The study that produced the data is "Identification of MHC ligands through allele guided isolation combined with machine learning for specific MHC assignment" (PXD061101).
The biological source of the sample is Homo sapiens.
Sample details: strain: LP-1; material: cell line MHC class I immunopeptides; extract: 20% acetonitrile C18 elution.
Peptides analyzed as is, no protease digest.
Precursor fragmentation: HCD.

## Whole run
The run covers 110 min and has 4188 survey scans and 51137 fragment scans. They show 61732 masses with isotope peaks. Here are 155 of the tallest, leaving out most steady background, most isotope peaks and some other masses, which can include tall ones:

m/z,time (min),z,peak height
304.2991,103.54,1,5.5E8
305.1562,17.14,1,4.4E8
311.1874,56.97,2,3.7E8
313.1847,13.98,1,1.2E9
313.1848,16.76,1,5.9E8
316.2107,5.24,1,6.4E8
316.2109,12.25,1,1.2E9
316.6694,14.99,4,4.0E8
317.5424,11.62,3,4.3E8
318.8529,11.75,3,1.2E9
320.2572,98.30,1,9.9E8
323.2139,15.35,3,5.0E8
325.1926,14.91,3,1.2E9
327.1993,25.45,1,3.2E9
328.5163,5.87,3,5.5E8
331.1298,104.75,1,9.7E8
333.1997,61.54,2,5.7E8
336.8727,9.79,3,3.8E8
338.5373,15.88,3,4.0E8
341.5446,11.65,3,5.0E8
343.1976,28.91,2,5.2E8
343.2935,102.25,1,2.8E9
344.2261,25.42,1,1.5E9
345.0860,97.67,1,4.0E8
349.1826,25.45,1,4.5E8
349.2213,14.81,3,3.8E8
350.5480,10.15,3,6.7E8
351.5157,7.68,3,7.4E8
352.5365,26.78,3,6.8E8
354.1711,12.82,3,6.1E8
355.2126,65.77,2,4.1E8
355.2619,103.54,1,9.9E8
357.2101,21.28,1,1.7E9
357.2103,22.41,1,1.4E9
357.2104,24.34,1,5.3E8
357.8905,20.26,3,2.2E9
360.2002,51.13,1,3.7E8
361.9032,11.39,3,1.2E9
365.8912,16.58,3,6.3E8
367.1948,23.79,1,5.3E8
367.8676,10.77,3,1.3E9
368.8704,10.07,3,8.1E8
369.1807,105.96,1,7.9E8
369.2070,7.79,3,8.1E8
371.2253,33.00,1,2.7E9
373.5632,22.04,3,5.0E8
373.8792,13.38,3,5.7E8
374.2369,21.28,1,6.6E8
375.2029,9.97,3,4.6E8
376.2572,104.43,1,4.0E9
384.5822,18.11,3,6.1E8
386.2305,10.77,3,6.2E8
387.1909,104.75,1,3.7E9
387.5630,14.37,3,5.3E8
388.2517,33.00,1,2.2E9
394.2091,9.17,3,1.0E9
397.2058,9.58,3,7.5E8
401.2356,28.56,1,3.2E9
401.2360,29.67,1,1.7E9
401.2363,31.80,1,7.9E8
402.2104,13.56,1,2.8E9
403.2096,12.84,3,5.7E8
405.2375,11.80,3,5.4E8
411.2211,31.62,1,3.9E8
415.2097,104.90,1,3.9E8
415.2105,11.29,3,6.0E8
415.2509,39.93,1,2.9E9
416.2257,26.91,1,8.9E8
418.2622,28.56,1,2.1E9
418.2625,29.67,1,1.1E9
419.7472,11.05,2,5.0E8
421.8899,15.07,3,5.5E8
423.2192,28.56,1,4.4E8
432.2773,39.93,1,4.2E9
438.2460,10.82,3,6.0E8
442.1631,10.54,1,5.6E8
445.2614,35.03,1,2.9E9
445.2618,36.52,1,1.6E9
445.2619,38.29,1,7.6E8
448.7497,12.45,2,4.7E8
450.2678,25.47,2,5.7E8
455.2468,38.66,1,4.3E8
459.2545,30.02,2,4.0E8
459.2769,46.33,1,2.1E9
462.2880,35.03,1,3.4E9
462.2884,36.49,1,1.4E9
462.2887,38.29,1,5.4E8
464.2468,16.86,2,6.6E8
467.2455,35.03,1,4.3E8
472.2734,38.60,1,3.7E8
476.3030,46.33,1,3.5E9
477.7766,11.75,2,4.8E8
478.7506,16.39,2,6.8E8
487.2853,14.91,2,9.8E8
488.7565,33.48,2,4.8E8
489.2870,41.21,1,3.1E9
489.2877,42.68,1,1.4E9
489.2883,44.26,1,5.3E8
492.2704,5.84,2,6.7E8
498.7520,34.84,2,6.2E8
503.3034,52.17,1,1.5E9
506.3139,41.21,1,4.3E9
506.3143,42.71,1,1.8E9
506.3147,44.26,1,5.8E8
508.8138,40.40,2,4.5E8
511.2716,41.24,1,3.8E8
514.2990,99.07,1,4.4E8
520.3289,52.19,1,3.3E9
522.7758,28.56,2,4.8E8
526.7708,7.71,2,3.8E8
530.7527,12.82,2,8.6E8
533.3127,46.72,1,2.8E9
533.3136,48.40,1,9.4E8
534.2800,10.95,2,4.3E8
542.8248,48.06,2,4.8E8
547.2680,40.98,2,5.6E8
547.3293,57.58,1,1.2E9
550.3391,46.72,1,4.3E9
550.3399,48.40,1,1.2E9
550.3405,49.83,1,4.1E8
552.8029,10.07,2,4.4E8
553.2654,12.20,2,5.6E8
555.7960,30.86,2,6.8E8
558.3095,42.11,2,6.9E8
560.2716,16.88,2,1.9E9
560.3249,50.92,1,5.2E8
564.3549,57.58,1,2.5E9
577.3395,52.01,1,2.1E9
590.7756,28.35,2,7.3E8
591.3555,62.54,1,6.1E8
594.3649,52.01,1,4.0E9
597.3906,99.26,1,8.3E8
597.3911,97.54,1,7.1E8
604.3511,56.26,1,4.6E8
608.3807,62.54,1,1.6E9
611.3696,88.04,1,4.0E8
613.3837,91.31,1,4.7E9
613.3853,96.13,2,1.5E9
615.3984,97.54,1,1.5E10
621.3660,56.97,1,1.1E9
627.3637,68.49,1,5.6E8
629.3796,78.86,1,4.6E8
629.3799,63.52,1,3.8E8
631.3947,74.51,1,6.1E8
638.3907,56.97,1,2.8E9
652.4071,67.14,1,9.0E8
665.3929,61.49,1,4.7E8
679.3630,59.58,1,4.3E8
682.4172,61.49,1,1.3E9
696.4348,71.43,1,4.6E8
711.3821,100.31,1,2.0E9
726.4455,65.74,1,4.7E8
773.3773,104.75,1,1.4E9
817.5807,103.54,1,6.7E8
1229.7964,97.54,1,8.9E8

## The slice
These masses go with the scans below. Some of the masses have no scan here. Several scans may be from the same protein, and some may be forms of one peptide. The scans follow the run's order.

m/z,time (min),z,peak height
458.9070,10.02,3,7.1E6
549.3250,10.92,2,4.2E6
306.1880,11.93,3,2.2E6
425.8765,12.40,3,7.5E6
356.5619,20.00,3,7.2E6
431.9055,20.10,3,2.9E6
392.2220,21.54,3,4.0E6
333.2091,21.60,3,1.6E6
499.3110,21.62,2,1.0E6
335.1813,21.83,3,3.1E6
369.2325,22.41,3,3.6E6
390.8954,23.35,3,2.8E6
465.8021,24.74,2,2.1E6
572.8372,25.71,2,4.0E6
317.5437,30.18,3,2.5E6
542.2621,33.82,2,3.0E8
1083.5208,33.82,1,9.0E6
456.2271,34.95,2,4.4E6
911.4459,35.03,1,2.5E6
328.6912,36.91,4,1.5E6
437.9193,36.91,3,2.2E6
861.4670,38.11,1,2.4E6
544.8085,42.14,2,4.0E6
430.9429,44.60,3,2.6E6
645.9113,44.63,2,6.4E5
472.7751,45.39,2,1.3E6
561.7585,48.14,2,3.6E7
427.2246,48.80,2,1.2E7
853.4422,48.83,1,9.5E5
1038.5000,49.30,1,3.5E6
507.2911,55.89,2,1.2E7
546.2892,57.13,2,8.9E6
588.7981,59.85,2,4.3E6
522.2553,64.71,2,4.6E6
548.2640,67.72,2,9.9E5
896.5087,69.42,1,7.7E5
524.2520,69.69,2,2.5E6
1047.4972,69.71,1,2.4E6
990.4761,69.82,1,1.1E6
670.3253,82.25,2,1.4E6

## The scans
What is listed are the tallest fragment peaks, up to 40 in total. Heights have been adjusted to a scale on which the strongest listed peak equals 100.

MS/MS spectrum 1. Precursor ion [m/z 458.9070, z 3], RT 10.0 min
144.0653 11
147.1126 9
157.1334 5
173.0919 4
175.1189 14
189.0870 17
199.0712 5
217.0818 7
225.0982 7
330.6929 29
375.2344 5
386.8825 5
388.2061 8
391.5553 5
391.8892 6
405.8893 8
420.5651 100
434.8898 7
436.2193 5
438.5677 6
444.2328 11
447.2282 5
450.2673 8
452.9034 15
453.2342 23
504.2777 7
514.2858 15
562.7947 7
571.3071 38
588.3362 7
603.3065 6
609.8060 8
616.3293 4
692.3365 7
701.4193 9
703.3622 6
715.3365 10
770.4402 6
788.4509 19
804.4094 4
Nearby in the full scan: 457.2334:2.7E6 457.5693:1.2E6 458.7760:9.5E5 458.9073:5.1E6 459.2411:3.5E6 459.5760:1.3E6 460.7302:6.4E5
Assignment: DTNLRDREVTR
Probability: 0.99
Protein: Tyrosyl-DNA phosphodiesterase 2 (TDP2, O95551)
Matched peaks: 175.1189 is y1; 189.0870 is a2; 199.0712 is b2-18; 217.0818 is b2; 330.6929 is y5^2+; 375.2344 is y3; 386.8825 is y9^3+; 388.2061 is y6^2+; 420.5651 is y10^3+; 436.2193 is b7^2+; 452.9034 is parent-18^3+; 453.2342 is parent-17^3+; 504.2777 is y4; 514.2858 is y8-17^2+; 571.3071 is y9-17^2+; 715.3365 is b6

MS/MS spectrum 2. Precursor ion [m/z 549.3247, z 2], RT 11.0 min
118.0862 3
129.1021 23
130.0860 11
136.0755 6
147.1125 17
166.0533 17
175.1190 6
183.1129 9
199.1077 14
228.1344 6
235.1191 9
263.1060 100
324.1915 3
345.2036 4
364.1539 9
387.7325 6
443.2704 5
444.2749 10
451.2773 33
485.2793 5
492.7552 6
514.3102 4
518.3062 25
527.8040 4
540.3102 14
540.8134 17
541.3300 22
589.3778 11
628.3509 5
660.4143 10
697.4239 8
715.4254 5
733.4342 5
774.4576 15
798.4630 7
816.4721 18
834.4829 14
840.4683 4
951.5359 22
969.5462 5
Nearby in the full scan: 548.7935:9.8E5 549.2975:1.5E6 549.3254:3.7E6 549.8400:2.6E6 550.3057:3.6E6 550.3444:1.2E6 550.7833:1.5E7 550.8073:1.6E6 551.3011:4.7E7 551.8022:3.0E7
Assignment: (-17.03)-QVLNASRAKK
Probability: 0.99
Protein: DnaJ homolog subfamily C member 2 (DNAJC2, Q99543)
Matched peaks: 129.1021 is y1-18; 130.0860 is y1-17; 147.1125 is y1; 183.1129 is a2; 324.1915 is b3; 387.7325 is y7^2+; 443.2704 is int SRAK; 444.2749 is y8^2+; 540.8134 is parent-17^2+; 589.3778 is y5; 660.4143 is y6; 774.4576 is y7; 951.5359 is b9

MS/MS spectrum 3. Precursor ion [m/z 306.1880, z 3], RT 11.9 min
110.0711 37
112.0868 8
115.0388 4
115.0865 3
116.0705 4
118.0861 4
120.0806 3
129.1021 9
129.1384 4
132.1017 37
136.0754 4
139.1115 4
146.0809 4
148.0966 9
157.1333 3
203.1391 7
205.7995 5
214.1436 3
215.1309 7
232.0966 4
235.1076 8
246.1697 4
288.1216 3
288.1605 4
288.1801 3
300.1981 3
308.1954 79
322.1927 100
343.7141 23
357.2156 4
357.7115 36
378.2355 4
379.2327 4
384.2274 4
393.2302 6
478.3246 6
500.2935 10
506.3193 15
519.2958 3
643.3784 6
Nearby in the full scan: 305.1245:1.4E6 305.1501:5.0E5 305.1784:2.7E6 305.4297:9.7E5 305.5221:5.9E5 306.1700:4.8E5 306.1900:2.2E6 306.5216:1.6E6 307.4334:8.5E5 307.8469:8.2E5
Assignment: HRLVHAAL
Probability: 0.65
Alternative assignments: HVRIHAAL [0.30]
More than one sequence is compatible with the scan.
Protein: BolA-like protein 1 (BOLA1, Q9Y3E2), if the peptide is right
Matched peaks (first sequence): 110.0711 is imm H; 112.0868 is imm R-17; 132.1017 is y1; 203.1391 is y2; 322.1927 is b5^2+; 357.7115 is b6^2+; 384.2274 is b7-18^2+; 393.2302 is b7^2+; 478.3246 is a4; 506.3193 is b4; 643.3784 is b5

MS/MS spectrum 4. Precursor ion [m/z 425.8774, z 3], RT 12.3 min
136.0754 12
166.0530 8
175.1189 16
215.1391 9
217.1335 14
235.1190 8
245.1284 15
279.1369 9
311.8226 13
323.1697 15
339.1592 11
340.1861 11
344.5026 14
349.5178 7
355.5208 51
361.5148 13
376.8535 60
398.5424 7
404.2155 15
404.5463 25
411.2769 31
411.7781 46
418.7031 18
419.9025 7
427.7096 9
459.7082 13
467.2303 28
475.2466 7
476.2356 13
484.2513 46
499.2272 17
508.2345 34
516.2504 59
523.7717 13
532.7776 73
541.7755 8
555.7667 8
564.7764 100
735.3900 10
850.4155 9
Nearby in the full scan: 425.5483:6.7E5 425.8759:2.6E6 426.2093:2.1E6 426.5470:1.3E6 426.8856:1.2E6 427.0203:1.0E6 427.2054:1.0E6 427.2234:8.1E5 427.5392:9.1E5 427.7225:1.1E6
Assignment: FPHRSEKDM(+15.99)L
Probability: 0.90
Protein: CCR4-NOT transcription complex subunit 2 (CNOT2, Q9NZN8)
Matched peaks: 215.1391 is y2-64; 217.1335 is a2; 245.1284 is b2; 279.1369 is y2; 344.5026 is y8^3+; 376.8535 is y9^3+; 404.5463 is parent-64^3+; 484.2513 is y8-64^2+; 516.2504 is y8^2+; 532.7776 is y9-64^2+; 555.7667 is y9-18^2+; 564.7764 is y9^2+; 735.3900 is int PHRSEK

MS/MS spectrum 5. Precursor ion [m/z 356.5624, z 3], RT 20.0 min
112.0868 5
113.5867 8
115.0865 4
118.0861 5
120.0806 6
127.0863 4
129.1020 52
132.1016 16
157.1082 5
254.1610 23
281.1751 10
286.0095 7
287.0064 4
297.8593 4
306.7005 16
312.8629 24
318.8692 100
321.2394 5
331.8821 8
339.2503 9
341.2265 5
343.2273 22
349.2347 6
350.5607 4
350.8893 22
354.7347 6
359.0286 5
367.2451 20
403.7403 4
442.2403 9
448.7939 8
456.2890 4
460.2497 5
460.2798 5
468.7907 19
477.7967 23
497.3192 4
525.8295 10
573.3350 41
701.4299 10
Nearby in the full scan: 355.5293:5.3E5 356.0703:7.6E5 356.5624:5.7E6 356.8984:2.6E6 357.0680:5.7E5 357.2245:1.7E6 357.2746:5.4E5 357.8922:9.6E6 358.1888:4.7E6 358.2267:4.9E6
Assignment: RPIKRGDIL
Probability: 0.98
Protein: Rho-related BTB domain-containing protein 1 (RHOBTB1, O94844)
Matched peaks: 112.0868 is imm R-17; 132.1016 is y1; 254.1610 is b2; 339.2503 is a3; 349.2347 is b3-18; 350.5607 is parent-18^3+; 350.8893 is parent-17^3+; 354.7347 is b6^2+; 367.2451 is b3; 442.2403 is int RGDI; 456.2890 is y8^2+; 460.2798 is b8-17^2+; 468.7907 is b8^2+; 573.3350 is y5; 701.4299 is y6

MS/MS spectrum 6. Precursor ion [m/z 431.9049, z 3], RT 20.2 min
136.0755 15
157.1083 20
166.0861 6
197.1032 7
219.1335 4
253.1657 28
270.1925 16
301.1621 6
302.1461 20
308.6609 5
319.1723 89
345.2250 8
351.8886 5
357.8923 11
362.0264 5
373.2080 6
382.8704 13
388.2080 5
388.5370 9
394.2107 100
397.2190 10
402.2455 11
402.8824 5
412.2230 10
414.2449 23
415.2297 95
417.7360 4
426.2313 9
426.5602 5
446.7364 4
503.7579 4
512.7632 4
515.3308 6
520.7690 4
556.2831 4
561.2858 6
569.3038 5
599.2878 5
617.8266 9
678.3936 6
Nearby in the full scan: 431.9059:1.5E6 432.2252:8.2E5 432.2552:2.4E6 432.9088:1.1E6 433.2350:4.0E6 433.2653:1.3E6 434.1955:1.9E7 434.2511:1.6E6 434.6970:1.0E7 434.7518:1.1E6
Assignment: RSRSEYLNRL
Probability: 0.90
Protein: 28S rRNA (cytosine(4447)-C(5))-methyltransferase (NOP2, P46087)
Matched peaks: 136.0755 is imm Y; 270.1925 is y2-18; 308.6609 is b5^2+; 402.2455 is y3; 426.2313 is parent-17^3+; 446.7364 is b7^2+; 503.7579 is b8^2+; 515.3308 is y4; 569.3038 is y9^2+; 599.2878 is b5-17; 678.3936 is y5

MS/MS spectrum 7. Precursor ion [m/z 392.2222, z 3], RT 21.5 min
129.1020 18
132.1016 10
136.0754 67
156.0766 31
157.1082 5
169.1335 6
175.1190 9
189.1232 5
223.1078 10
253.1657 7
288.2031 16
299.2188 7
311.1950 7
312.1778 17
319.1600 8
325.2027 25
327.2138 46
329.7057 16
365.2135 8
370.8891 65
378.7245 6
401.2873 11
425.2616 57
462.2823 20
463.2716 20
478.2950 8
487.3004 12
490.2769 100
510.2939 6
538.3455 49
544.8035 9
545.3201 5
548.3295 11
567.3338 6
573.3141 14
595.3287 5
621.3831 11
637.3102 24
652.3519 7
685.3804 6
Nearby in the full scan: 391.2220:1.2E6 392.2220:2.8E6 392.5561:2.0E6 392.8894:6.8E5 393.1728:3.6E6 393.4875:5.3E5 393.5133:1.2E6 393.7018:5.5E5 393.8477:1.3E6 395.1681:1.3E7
Assignment: RVAYM(+15.99)ILRH
Probability: 0.99
Protein: Probable fibrosin-1 (FBRS, Q9HAH7)
Matched peaks: 136.0754 is imm Y; 156.0766 is y1; 299.2188 is a3; 312.1778 is y2; 319.1600 is b5^2+; 327.2138 is b3; 370.8891 is parent-64^3+; 425.2616 is y3; 462.2823 is a4; 490.2769 is b4; 510.2939 is b8^2+; 538.3455 is y4; 573.3141 is b5-64; 621.3831 is y5-64; 637.3102 is b5; 685.3804 is y5

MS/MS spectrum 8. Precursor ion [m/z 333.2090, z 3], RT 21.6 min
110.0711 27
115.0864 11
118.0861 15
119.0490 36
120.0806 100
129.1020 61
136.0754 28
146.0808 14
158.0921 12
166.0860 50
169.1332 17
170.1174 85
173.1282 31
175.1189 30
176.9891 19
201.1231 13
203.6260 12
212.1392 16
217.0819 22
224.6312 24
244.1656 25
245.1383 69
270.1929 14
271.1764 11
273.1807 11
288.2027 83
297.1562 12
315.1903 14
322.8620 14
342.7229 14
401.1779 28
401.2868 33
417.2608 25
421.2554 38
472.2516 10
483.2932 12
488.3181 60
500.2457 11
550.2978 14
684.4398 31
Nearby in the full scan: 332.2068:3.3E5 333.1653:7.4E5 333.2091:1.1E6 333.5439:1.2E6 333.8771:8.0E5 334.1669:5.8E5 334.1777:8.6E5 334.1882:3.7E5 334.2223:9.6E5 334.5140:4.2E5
Assignment: NAKPVSILR
Probability: 0.99
Protein: Serine/threonine-protein kinase 3 (STK3, Q13188)
Matched peaks: 158.0921 is a2; 175.1189 is y1; 270.1929 is y2-18; 271.1764 is y2-17; 288.2027 is y2; 297.1562 is b3-17; 342.7229 is y6^2+; 401.2868 is y3; 488.3181 is y4; 684.4398 is y6

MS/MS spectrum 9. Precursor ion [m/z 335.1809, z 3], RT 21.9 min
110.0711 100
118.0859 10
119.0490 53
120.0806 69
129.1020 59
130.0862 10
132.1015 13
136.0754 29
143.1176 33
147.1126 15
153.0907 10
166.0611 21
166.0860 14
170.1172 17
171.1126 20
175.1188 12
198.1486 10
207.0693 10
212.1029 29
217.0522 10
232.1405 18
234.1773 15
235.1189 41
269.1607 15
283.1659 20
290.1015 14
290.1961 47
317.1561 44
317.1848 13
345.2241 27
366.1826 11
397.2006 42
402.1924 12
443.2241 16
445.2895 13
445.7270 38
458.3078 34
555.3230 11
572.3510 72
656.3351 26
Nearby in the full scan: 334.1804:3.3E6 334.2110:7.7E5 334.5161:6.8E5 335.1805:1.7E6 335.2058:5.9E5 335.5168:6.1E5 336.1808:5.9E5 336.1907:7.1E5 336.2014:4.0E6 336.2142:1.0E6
Assignment: LPHNVSSHL
Probability: 0.99
Protein: Hypoxia-inducible factor 1-alpha (HIF1A, Q16665)
Matched peaks: 110.0711 is imm H; 132.1015 is y1; 269.1607 is y2; 397.2006 is y7^2+; 443.2241 is y4; 445.7270 is y8^2+; 656.3351 is y6

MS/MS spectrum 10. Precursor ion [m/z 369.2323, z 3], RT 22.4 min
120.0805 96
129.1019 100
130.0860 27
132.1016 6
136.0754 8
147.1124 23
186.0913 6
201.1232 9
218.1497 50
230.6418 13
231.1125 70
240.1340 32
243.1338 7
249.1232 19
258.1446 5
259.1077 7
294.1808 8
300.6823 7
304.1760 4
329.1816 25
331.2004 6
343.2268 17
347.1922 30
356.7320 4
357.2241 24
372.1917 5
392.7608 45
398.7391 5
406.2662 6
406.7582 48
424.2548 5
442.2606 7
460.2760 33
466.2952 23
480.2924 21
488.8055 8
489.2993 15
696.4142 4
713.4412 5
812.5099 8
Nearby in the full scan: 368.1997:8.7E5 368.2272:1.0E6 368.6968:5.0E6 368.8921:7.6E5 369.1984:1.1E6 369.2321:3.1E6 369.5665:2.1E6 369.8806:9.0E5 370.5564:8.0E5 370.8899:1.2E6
Assignment: RLRSSLVFK
Probability: 0.98
Protein: Protein FAM83B (FAM83B, Q5T0W9)
Matched peaks: 120.0805 is imm F; 129.1019 is y1-18; 130.0860 is y1-17; 147.1124 is y1; 294.1808 is y2; 300.6823 is b5^2+; 357.2241 is b6^2+; 406.7582 is b7^2+; 480.2924 is b8^2+; 696.4142 is b6-17; 713.4412 is b6; 812.5099 is b7

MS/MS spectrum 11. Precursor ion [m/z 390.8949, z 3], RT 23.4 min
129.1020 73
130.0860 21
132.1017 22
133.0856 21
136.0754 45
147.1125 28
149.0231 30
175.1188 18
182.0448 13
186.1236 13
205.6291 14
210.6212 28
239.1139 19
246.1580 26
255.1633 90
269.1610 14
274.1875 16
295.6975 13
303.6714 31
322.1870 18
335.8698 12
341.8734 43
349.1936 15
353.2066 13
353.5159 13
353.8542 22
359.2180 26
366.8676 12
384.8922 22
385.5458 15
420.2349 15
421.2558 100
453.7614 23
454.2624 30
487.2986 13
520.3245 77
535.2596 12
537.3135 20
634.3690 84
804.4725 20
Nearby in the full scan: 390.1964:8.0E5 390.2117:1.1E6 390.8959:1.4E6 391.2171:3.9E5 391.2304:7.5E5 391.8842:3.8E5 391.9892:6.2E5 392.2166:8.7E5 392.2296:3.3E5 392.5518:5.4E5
Assignment: HTKAVNVVRF
Probability: 0.99
Protein: Chromatin assembly factor 1 subunit B (CHAF1B, Q13112)
Matched peaks: 210.6212 is b4-18^2+; 239.1139 is b2; 269.1610 is b5^2+; 322.1870 is y2; 384.8922 is parent-18^3+; 420.2349 is b4-18; 421.2558 is y3; 520.3245 is y4; 537.3135 is b5; 634.3690 is y5; 804.4725 is y7

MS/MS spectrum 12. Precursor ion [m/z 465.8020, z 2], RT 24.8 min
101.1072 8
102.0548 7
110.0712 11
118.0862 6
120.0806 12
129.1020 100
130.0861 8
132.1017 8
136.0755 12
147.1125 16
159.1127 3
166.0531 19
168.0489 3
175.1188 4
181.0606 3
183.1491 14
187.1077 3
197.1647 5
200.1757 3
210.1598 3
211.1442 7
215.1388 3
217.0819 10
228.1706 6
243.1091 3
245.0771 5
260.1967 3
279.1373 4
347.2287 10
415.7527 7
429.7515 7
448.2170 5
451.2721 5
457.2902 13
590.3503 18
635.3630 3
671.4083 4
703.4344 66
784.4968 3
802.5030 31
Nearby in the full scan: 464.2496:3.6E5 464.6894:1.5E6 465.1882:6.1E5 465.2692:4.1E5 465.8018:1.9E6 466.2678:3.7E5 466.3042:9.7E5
Assignment: KVLGSVSLK
Probability: 0.95
Protein: Peroxisomal biogenesis factor 3 (PEX3, P56589)
Matched peaks: 101.1072 is a1; 129.1020 is y1-18; 130.0861 is y1-17; 147.1125 is y1; 159.1127 is int SV-28; 187.1077 is int SV; 200.1757 is a2; 210.1598 is b2-18; 211.1442 is b2-17; 215.1388 is y4-17^2+; 228.1706 is b2; 260.1967 is y2; 347.2287 is y3; 457.2902 is parent-17^2+; 590.3503 is y6; 671.4083 is b7; 703.4344 is y7; 784.4968 is b8; 802.5030 is y8

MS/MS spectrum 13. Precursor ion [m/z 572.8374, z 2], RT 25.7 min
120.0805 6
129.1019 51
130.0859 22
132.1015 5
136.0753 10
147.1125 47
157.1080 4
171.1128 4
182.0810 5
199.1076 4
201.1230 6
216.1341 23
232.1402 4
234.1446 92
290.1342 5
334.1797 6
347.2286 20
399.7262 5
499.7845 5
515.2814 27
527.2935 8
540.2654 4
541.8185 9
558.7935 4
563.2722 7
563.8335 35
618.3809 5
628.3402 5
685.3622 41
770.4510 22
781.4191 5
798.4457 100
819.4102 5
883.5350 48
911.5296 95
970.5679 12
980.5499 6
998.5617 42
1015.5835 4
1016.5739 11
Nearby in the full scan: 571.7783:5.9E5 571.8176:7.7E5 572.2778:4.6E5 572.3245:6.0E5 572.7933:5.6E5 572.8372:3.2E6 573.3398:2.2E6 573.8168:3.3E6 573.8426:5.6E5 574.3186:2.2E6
Assignment: RLQETGLLSK
Probability: 0.99
Protein: Histone deacetylase 5 (HDAC5, Q9UQL6)
Matched peaks: 129.1019 is y1-18; 130.0859 is y1-17; 147.1125 is y1; 171.1128 is int GL; 201.1230 is int LS; 216.1341 is y2-18; 234.1446 is y2; 334.1797 is b6-18^2+; 347.2286 is y3; 399.7262 is b7^2+; 499.7845 is b9^2+; 527.2935 is b4; 563.8335 is parent-18^2+; 618.3809 is y6; 628.3402 is b5; 685.3622 is b6; 770.4510 is a7; 781.4191 is b7-17; 798.4457 is b7; 883.5350 is a8; 911.5296 is b8; 970.5679 is a9; 980.5499 is b9-18; 998.5617 is b9

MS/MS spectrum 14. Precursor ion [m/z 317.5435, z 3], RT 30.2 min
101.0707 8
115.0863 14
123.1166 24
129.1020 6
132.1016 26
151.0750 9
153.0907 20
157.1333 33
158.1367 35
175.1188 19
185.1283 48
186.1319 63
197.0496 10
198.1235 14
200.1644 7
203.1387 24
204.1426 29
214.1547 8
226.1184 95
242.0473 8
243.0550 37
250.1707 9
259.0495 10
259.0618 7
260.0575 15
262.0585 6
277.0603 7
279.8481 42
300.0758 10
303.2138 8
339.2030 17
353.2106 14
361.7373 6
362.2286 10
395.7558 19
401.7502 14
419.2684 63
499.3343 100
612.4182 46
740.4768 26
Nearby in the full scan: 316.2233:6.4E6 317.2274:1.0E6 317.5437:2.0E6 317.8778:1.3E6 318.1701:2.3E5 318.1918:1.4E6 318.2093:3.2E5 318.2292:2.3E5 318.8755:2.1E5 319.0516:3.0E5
Assignment: IPQIPVKR
Probability: 0.99
Protein: 3'-5' RNA helicase YTHDC2 (YTHDC2, Q9H6S0)
Matched peaks: 101.0707 is imm Q; 175.1188 is y1; 250.1707 is y4^2+; 279.8481 is y7^3+; 303.2138 is y2; 339.2030 is b3; 362.2286 is y6-17^2+; 419.2684 is y7^2+; 499.3343 is y4; 612.4182 is y5; 740.4768 is y6

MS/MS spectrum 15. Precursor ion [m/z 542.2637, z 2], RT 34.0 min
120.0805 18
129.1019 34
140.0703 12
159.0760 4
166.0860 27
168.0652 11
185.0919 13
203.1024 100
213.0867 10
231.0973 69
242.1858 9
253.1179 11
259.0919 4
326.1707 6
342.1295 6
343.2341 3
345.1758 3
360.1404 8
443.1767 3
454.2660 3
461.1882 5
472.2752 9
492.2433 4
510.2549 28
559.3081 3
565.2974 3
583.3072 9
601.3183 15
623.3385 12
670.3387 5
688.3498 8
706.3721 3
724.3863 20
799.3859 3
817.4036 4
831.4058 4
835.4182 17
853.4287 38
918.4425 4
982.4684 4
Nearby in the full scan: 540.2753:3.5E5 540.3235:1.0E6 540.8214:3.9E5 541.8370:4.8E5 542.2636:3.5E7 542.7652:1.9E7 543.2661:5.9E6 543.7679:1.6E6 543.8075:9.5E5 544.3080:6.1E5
Assignment: TEETLKESF
Probability: 0.99
Protein: Nucleolin (NCL, P19338)
Matched peaks: 120.0805 is imm F; 166.0860 is y1; 203.1024 is a2; 213.0867 is b2-18; 231.0973 is b2; 242.1858 is int LK; 253.1179 is y2; 259.0919 is int EE; 342.1295 is b3-18; 343.2341 is int TLK; 345.1758 is int KES; 360.1404 is b3; 443.1767 is b4-18; 461.1882 is b4; 472.2752 is int ETLK; 492.2433 is y4-18; 510.2549 is y4; 623.3385 is y5; 706.3721 is y6-18; 724.3863 is y6; 831.4058 is b7; 835.4182 is y7-18; 853.4287 is y7; 918.4425 is b8; 982.4684 is y8

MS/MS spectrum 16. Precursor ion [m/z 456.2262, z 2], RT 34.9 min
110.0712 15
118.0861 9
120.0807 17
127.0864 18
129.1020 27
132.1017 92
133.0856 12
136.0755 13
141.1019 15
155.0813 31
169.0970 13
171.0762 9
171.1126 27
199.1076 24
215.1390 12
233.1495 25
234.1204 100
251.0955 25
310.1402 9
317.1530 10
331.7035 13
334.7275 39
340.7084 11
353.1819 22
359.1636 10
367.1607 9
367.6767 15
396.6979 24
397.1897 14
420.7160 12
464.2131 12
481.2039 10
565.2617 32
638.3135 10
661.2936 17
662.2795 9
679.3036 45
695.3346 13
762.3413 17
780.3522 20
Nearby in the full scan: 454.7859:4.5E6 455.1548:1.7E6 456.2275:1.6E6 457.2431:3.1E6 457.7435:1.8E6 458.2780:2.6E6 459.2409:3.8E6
Assignment: TPGPPDNTL
Probability: 0.99
Protein: tRNA (uracil-5-)-methyltransferase homolog A (TRMT2A, Q8IZ69)
Matched peaks: 127.0864 is int PG-28; 132.1017 is y1; 155.0813 is int PG; 171.1126 is a2; 199.1076 is b2; 215.1390 is y2-18; 233.1495 is y2; 310.1402 is int PPD; 353.1819 is b4; 367.1607 is int GPPD; 464.2131 is int PGPPD; 565.2617 is b6; 638.3135 is y6-18; 661.2936 is b7-18; 662.2795 is b7-17; 679.3036 is b7; 695.3346 is y7-18; 762.3413 is b8-18; 780.3522 is b8

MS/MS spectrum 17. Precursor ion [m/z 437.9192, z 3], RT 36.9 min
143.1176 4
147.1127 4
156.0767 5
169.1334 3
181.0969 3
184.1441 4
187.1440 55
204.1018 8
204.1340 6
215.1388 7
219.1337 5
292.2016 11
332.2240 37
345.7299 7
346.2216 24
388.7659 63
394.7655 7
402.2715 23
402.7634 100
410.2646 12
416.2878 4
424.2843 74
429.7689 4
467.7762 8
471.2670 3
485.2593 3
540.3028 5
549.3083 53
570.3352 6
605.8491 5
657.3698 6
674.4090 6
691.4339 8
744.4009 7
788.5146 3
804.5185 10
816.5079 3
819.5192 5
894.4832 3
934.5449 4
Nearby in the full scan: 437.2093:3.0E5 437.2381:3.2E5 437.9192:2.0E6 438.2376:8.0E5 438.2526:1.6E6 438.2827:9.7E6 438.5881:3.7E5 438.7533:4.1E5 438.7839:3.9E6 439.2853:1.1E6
Assignment: TIYDAKRFIGK
Probability: 0.98
Protein: Heat shock 70 kDa protein 13 (HSPA13, P48723)
Matched peaks: 147.1127 is y1; 187.1440 is a2; 204.1340 is y2; 215.1388 is b2; 410.2646 is y7^2+; 467.7762 is y8^2+; 471.2670 is int DAKR; 540.3028 is y9-18^2+; 549.3083 is y9^2+; 605.8491 is y10^2+; 819.5192 is y7; 934.5449 is y8

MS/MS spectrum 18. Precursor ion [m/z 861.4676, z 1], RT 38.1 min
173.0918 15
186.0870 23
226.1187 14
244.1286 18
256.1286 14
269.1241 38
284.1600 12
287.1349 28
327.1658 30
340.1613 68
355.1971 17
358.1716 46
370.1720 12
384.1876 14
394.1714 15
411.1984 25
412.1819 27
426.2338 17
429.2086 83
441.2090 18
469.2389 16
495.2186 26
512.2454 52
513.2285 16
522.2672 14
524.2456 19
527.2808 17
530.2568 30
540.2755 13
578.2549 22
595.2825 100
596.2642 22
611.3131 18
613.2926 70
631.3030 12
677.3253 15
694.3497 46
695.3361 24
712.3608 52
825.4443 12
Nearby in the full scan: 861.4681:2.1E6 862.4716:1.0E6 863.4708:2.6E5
Assignment: NATAATTVL
Probability: 0.95
Protein: REST corepressor 1 (RCOR1, Q9UKL0)
Matched peaks: 173.0918 is int AT; 186.0870 is b2; 226.1187 is int ATA-18; 244.1286 is int ATA; 287.1349 is b3; 340.1613 is b4-18; 358.1716 is b4; 411.1984 is b5-18; 412.1819 is b5-17; 429.2086 is b5; 512.2454 is b6-18; 513.2285 is b6-17; 530.2568 is b6; 613.2926 is b7-18; 631.3030 is b7; 712.3608 is b8-18

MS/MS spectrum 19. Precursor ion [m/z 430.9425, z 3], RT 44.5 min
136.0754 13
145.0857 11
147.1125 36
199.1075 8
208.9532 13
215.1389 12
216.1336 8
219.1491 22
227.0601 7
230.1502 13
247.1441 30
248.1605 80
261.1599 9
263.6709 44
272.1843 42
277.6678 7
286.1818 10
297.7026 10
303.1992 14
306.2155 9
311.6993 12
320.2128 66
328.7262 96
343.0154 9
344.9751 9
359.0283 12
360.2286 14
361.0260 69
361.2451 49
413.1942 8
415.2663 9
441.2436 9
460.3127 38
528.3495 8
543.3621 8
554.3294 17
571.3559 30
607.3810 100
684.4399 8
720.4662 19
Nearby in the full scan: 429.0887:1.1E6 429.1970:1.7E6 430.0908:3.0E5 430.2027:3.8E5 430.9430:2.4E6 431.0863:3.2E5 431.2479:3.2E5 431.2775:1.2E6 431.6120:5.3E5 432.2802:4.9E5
Assignment: KSKNILFVITK
Probability: 0.99
Protein: Nascent polypeptide-associated complex subunit alpha (NACA, Q13765) (or a close relative)
Matched peaks: 147.1125 is y1; 199.1075 is b2-17; 215.1389 is int IT; 216.1336 is b2; 219.1491 is int FV-28; 230.1502 is y2-18; 247.1441 is int FV; 248.1605 is y2; 261.1599 is int LF; 277.6678 is b5-17^2+; 286.1818 is b5^2+; 360.2286 is int LFV; 361.2451 is y3; 441.2436 is b4-17; 460.3127 is y4; 543.3621 is a5; 554.3294 is b5-17; 571.3559 is b5; 607.3810 is y5; 684.4399 is b6; 720.4662 is y6

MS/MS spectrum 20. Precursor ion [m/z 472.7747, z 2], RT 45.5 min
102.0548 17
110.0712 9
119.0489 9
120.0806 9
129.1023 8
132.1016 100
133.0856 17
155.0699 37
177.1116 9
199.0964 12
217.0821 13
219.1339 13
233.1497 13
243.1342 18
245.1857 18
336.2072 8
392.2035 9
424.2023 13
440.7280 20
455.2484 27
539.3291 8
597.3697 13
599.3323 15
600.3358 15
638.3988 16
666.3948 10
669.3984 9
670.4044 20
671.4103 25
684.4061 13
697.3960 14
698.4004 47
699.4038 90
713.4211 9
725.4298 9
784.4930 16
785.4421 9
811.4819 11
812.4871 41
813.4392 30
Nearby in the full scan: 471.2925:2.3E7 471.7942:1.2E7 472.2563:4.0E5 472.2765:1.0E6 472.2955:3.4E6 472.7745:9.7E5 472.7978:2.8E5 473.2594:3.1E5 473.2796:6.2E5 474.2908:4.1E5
Assignment: VERLVSEL
Probability: 0.75
Alternative assignments: something unlisted [0.25]
Protein: Pre-mRNA 3'-end-processing factor FIP1 (FIP1L1, Q6UN15), if the peptide is right
Matched peaks: 102.0548 is imm E; 132.1016 is y1; 243.1342 is y2-18; 597.3697 is b5; 666.3948 is b6-18; 684.4061 is b6; 699.4038 is y6-17; 813.4392 is b7

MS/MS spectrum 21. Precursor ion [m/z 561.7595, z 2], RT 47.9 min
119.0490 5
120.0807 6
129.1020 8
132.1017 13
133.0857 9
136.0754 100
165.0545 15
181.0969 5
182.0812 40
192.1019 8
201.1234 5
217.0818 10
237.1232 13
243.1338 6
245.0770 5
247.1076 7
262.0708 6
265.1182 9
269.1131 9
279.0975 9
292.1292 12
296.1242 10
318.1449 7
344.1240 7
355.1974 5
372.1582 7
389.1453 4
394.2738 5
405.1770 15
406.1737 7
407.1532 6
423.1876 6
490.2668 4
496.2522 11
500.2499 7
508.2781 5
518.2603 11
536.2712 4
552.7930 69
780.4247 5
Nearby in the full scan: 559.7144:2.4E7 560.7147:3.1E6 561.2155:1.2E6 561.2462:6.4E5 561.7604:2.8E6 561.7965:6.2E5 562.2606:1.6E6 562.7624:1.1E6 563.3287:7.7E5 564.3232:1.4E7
Assignment: YTASIYQNY
Probability: 0.99
Protein: Nuclear factor interleukin-3-regulated protein (NFIL3, Q16649)
Matched peaks: 136.0754 is imm Y; 182.0812 is y1; 201.1234 is int SI; 237.1232 is a2; 247.1076 is b2-18; 265.1182 is b2; 279.0975 is y2-17; 292.1292 is int YQ; 296.1242 is y2; 318.1449 is b3-18; 405.1770 is b4-18; 406.1737 is y3-18; 407.1532 is y3-17; 423.1876 is b4; 508.2781 is a5; 518.2603 is b5-18; 536.2712 is b5

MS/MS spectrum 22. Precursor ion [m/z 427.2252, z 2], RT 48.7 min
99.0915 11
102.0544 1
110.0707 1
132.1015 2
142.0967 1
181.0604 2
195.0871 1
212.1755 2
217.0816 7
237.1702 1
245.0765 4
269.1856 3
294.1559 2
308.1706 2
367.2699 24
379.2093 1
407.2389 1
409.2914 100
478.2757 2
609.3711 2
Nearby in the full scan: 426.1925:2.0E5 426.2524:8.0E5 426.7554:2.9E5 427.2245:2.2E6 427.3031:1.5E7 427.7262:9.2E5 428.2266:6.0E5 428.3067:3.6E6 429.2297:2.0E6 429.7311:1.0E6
Assignment: HGLIGEDL
Probability: 0.85
Alternative assignments: something unlisted [0.15]
Matched peaks: 102.0544 is imm E; 110.0707 is imm H; 132.1015 is y1; 195.0871 is b2; 308.1706 is b3; 478.2757 is b5

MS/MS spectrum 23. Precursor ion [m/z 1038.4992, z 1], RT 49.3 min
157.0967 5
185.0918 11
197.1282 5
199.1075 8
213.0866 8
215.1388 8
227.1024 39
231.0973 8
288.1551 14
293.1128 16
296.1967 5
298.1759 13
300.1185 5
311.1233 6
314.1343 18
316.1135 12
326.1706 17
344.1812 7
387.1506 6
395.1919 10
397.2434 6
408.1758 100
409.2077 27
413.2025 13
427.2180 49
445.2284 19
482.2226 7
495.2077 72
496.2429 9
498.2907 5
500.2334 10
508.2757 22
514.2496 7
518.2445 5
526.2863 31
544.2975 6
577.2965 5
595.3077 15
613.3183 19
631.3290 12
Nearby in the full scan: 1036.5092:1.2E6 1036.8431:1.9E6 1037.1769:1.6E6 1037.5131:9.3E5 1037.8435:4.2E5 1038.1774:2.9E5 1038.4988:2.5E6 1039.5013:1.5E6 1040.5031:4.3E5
Assignment: ETITVSPEY
Probability: 0.99
Protein: Heat shock 70 kDa protein 13 (HSPA13, P48723)
Matched peaks: 157.0967 is int SP-28; 185.0918 is int SP; 197.1282 is int TI-18; 199.1075 is int PE-28; 215.1388 is int TI; 227.1024 is int PE; 231.0973 is b2; 288.1551 is int TVS; 293.1128 is y2-18; 311.1233 is y2; 314.1343 is int SPE; 344.1812 is b3; 408.1758 is y3; 413.2025 is int VSPE; 427.2180 is b4-18; 445.2284 is b4; 495.2077 is y4; 526.2863 is b5-18; 544.2975 is b5; 613.3183 is b6-18; 631.3290 is b6

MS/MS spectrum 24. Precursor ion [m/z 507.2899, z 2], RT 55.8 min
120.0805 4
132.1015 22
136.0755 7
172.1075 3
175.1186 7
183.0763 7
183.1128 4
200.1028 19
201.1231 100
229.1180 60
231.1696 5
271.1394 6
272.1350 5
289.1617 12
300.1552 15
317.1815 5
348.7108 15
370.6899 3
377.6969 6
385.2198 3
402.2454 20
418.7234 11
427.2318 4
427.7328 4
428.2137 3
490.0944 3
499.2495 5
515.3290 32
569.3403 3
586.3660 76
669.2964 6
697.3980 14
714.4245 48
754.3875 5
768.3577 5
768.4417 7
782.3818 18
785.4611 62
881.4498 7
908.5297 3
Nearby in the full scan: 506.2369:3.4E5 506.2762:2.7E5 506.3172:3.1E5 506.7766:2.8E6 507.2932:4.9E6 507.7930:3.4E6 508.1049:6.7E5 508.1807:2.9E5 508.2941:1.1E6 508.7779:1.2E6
Assignment: DLAQALINR
Probability: 0.99
Protein: 28S rRNA (cytosine(4447)-C(5))-methyltransferase (NOP2, P46087)
Matched peaks: 172.1075 is int AQ-28; 175.1186 is y1; 200.1028 is int AQ; 201.1231 is a2; 229.1180 is b2; 271.1394 is int AQA; 272.1350 is y2-17; 289.1617 is y2; 300.1552 is b3; 385.2198 is y3-17; 402.2454 is y3; 428.2137 is b4; 499.2495 is b5; 515.3290 is y4; 569.3403 is y5-17; 586.3660 is y5; 697.3980 is y6-17; 714.4245 is y6; 768.4417 is y7-17; 785.4611 is y7

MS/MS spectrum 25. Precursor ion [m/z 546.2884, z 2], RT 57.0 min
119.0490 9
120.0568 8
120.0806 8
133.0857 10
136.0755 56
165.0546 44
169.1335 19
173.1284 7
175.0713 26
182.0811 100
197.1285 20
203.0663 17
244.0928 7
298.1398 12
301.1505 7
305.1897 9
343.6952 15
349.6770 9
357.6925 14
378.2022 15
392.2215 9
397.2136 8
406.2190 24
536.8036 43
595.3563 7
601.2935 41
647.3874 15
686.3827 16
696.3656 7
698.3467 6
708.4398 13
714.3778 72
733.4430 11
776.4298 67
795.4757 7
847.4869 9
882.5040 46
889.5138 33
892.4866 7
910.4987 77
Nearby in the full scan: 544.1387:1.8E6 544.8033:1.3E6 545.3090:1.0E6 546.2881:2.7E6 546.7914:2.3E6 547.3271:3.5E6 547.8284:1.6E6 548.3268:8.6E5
Assignment: DSIERLPVY
Probability: 0.99
Protein: [Pyruvate dehydrogenase (acetyl-transferring)] kinase isozyme 1, mitochondrial (PDK1, Q15118)
Matched peaks: 136.0755 is imm Y; 169.1335 is int PV-28; 175.0713 is a2; 182.0811 is y1; 197.1285 is int PV; 203.0663 is b2; 298.1398 is b3-18; 301.1505 is b5^2+; 357.6925 is b6^2+; 378.2022 is y3; 397.2136 is b7-18^2+; 406.2190 is b7^2+; 601.2935 is b5; 647.3874 is y5; 686.3827 is a6; 696.3656 is b6-18; 714.3778 is b6; 776.4298 is y6; 882.5040 is a8; 889.5138 is y7; 892.4866 is b8-18; 910.4987 is b8

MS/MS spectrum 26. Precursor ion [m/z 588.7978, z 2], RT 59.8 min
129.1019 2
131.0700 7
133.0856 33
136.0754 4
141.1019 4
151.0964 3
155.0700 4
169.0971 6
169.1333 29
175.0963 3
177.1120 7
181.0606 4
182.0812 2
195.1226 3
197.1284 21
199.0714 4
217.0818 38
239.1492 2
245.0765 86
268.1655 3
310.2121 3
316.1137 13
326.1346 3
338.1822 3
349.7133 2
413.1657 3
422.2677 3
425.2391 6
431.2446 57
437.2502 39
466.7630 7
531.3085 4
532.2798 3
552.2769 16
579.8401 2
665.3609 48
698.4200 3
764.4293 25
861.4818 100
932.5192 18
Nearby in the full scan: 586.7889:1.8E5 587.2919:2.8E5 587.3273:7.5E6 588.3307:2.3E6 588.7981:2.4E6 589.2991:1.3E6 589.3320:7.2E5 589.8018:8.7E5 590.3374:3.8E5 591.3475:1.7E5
Assignment: DEAPVLDVRY
Probability: 0.99
Protein: REST corepressor 1 (RCOR1, Q9UKL0)
Matched peaks: 136.0754 is imm Y; 141.1019 is int AP-28; 169.0971 is int AP; 169.1333 is int PV-28; 182.0812 is y1; 197.1284 is int PV; 217.0818 is a2; 245.0765 is b2; 268.1655 is int APV; 310.2121 is int PVL; 316.1137 is b3; 338.1822 is y2; 413.1657 is b4; 425.2391 is int PVLD; 431.2446 is y7^2+; 437.2502 is y3; 466.7630 is y8^2+; 552.2769 is y4; 665.3609 is y5; 764.4293 is y6; 861.4818 is y7; 932.5192 is y8

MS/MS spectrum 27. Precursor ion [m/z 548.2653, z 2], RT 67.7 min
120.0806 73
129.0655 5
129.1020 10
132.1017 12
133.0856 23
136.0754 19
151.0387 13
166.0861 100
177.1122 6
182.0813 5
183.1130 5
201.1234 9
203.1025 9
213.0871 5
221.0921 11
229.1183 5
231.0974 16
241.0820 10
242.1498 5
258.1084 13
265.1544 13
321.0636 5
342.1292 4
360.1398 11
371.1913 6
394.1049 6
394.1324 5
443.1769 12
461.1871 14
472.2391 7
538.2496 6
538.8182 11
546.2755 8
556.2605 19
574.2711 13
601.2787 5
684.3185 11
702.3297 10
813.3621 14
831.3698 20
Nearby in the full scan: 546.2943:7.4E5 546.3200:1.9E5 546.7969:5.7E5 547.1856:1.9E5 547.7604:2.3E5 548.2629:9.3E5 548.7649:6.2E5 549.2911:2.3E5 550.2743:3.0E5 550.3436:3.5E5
Assignment: TEETLQEVF
Probability: 0.99
Protein: Nucleolin (NCL, P19338)
Matched peaks: 120.0806 is imm F; 166.0861 is y1; 201.1234 is int EV-28; 203.1025 is a2; 213.0871 is b2-18; 229.1183 is int EV; 231.0974 is b2; 242.1498 is int LQ; 258.1084 is int QE; 265.1544 is y2; 342.1292 is b3-18; 360.1398 is b3; 371.1913 is int LQE; 443.1769 is b4-18; 461.1871 is b4; 472.2391 is int ETLQ; 546.2755 is a5; 556.2605 is b5-18; 574.2711 is b5; 684.3185 is b6-18; 702.3297 is b6; 813.3621 is b7-18; 831.3698 is b7

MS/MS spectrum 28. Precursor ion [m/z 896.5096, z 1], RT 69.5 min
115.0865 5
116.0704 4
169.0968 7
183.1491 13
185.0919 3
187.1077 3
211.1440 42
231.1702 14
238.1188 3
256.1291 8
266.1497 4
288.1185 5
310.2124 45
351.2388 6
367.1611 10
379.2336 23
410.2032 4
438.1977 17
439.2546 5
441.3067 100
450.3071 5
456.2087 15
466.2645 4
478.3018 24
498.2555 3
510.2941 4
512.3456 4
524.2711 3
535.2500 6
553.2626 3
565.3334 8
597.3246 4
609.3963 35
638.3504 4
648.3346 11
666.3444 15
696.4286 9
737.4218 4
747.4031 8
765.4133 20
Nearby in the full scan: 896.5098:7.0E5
Assignment: EASPAPLVL
Probability: 0.99
Protein: Leucine-rich repeat and fibronectin type-III domain-containing protein 4 (LRFN4, Q6PJG9)
Matched peaks: 169.0968 is int PA; 183.1491 is int PL-28; 185.0919 is int SP; 211.1440 is int PL; 231.1702 is y2; 238.1188 is int ASP-18; 256.1291 is int ASP; 266.1497 is int PAP; 288.1185 is b3; 310.2124 is int PLV; 367.1611 is b4-18; 379.2336 is int PAPL; 438.1977 is b5-18; 441.3067 is y4; 456.2087 is b5; 478.3018 is int PAPLV; 512.3456 is y5; 535.2500 is b6-18; 553.2626 is b6; 609.3963 is y6; 638.3504 is a7; 648.3346 is b7-18; 666.3444 is b7; 696.4286 is y7; 737.4218 is a8; 747.4031 is b8-18; 765.4133 is b8

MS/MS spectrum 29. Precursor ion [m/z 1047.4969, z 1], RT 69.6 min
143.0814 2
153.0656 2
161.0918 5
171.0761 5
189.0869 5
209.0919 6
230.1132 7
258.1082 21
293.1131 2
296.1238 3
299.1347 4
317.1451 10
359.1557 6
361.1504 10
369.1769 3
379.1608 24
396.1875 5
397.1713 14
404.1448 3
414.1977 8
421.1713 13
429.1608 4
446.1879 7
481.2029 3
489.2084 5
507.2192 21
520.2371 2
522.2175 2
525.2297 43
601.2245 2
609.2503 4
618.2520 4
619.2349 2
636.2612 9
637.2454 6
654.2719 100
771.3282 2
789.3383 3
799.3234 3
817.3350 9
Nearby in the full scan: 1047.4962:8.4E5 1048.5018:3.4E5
Assignment: (-17.03)-QPSTQEYVL
Probability: 0.99
Protein: SLAM family member 7 (SLAMF7, Q9NQ25)
Matched peaks: 161.0918 is int ST-28; 171.0761 is int ST-18; 189.0869 is int ST; 209.0919 is b2; 230.1132 is int TQ; 258.1082 is int QE; 293.1131 is int EY; 296.1238 is b3; 299.1347 is int STQ-18; 317.1451 is int STQ; 359.1557 is int TQE; 369.1769 is a4; 379.1608 is b4-18; 397.1713 is b4; 414.1977 is int PSTQ; 421.1713 is int QEY; 446.1879 is int STQE; 507.2192 is b5-18; 520.2371 is int QEYV; 522.2175 is int TQEY; 525.2297 is b5; 636.2612 is b6-18; 637.2454 is b6-17; 654.2719 is b6; 789.3383 is a7; 799.3234 is b7-18; 817.3350 is b7

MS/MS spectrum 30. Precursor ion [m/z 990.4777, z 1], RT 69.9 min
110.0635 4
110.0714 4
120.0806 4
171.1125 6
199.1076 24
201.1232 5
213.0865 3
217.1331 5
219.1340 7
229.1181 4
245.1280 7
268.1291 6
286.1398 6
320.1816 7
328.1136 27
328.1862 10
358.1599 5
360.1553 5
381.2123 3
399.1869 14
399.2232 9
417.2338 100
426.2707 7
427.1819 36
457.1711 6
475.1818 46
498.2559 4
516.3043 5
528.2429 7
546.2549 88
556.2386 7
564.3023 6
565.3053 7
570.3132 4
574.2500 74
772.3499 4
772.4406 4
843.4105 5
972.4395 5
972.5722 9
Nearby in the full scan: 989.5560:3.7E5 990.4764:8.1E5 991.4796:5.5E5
Assignment: FPDDVPTSL
Probability: 0.99
Protein: KAT8 regulatory NSL complex subunit 1 (KANSL1, Q7Z3B3)
Matched peaks: 120.0806 is imm F; 171.1125 is int PT-28; 199.1076 is int PT; 201.1232 is y2-18; 213.0865 is int PD; 217.1331 is a2; 219.1340 is y2; 245.1280 is b2; 268.1291 is int PTS-18; 286.1398 is int PTS; 320.1816 is y3; 328.1136 is int PDD; 360.1553 is b3; 399.2232 is y4-18; 417.2338 is y4; 427.1819 is int PDDV; 457.1711 is b4-18; 475.1818 is b4; 516.3043 is y5; 546.2549 is a5; 556.2386 is b5-18; 574.2500 is b5; 772.3499 is b7; 843.4105 is y8

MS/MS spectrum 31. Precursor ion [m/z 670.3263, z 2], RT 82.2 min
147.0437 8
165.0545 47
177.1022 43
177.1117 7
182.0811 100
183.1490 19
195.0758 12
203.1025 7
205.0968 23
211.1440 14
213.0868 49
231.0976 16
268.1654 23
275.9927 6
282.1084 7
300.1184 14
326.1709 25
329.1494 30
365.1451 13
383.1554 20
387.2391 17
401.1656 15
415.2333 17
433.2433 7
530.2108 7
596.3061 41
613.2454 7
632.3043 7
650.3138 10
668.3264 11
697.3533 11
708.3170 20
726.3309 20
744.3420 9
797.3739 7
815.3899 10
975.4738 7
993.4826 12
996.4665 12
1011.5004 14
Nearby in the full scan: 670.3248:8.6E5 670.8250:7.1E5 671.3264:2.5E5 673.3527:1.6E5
Assignment: ETLPDSTPLGFY
Probability: 0.99
Protein: Nestin (NES, P48681)
Matched peaks: 177.1022 is int GF-28; 182.0811 is y1; 183.1490 is int LP-28; 203.1025 is a2; 205.0968 is int GF; 211.1440 is int LP; 213.0868 is b2-18; 231.0976 is b2; 268.1654 is int PLG; 282.1084 is int PDS-18; 300.1184 is int PDS; 326.1709 is b3-18; 329.1494 is y2; 401.1656 is int PDST; 415.2333 is int PLGF; 596.3061 is y5; 697.3533 is y6; 726.3309 is b7-18; 744.3420 is b7; 993.4826 is b10-18; 996.4665 is y9; 1011.5004 is b10

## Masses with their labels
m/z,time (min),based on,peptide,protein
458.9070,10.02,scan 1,DTNLRDREVTR,TDP2
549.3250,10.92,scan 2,(-17.03)-QVLNASRAKK,DNAJC2
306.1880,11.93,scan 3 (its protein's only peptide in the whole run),HRLVHAAL (uncertain),"BOLA1, if the peptide is right (rests on one peptide)"
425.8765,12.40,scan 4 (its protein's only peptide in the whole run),FPHRSEKDM(+15.99)L,CNOT2 (rests on one peptide)
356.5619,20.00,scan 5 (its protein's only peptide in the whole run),RPIKRGDIL,RHOBTB1 (rests on one peptide)
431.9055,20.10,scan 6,RSRSEYLNRL,NOP2
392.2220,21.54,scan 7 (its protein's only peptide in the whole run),RVAYM(+15.99)ILRH,FBRS (rests on one peptide)
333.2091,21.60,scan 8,NAKPVSILR,STK3
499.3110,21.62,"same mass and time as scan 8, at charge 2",NAKPVSILR,STK3
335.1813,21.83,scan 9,LPHNVSSHL,HIF1A
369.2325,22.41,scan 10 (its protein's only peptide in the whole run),RLRSSLVFK,FAM83B (rests on one peptide)
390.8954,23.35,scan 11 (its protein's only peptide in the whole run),HTKAVNVVRF,CHAF1B (rests on one peptide)
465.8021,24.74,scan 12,KVLGSVSLK,PEX3
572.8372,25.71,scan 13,RLQETGLLSK,HDAC5
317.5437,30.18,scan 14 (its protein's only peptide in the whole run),IPQIPVKR,YTHDC2 (rests on one peptide)
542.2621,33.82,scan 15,TEETLKESF,NCL
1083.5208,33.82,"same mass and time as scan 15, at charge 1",TEETLKESF,NCL
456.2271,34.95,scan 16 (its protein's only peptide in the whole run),TPGPPDNTL,TRMT2A (rests on one peptide)
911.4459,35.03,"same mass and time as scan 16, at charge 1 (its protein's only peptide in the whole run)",TPGPPDNTL,TRMT2A (rests on one peptide)
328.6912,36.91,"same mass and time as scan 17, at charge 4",TIYDAKRFIGK,HSPA13
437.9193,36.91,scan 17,TIYDAKRFIGK,HSPA13
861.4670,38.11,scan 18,NATAATTVL,RCOR1
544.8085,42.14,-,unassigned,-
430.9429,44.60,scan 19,KSKNILFVITK,NACA (or a close relative)
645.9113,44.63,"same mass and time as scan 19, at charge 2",KSKNILFVITK,NACA (or a close relative)
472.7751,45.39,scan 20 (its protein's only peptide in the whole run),VERLVSEL (uncertain),"FIP1L1, if the peptide is right (rests on one peptide)"
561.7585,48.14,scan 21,YTASIYQNY,NFIL3
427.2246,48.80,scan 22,HGLIGEDL,-
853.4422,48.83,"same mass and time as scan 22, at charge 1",HGLIGEDL,-
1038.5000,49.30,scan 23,ETITVSPEY,HSPA13
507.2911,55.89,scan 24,DLAQALINR,NOP2
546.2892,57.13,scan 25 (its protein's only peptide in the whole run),DSIERLPVY,PDK1 (rests on one peptide)
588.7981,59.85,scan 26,DEAPVLDVRY,RCOR1
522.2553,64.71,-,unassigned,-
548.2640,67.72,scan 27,TEETLQEVF,NCL
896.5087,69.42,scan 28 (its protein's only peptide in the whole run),EASPAPLVL,LRFN4 (rests on one peptide)
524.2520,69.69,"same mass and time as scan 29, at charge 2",(-17.03)-QPSTQEYVL,SLAMF7
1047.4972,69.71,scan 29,(-17.03)-QPSTQEYVL,SLAMF7
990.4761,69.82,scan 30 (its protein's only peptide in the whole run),FPDDVPTSL,KANSL1 (rests on one peptide)
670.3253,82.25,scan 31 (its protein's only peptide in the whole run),ETLPDSTPLGFY,NES (rests on one peptide)

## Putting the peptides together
- Scans 6 and 24: 2 peptides of 28S rRNA (cytosine(4447)-C(5))-methyltransferase (NOP2, P46087). These scans cover residues 261-270 and 323-331 of its 812 residues.
- Scans 15 and 27: 2 peptides of Nucleolin (NCL, P19338). These scans cover residues 498-506 and 584-592 of its 710 residues.
- Scans 17 and 23: 2 peptides of Heat shock 70 kDa protein 13 (HSPA13, P48723). These scans cover residues 95-105 and 138-146 of its 471 residues.
- Scans 18 and 26: 2 peptides of REST corepressor 1 (RCOR1, Q9UKL0). These scans cover residues 330-338 and 472-481 of its 485 residues.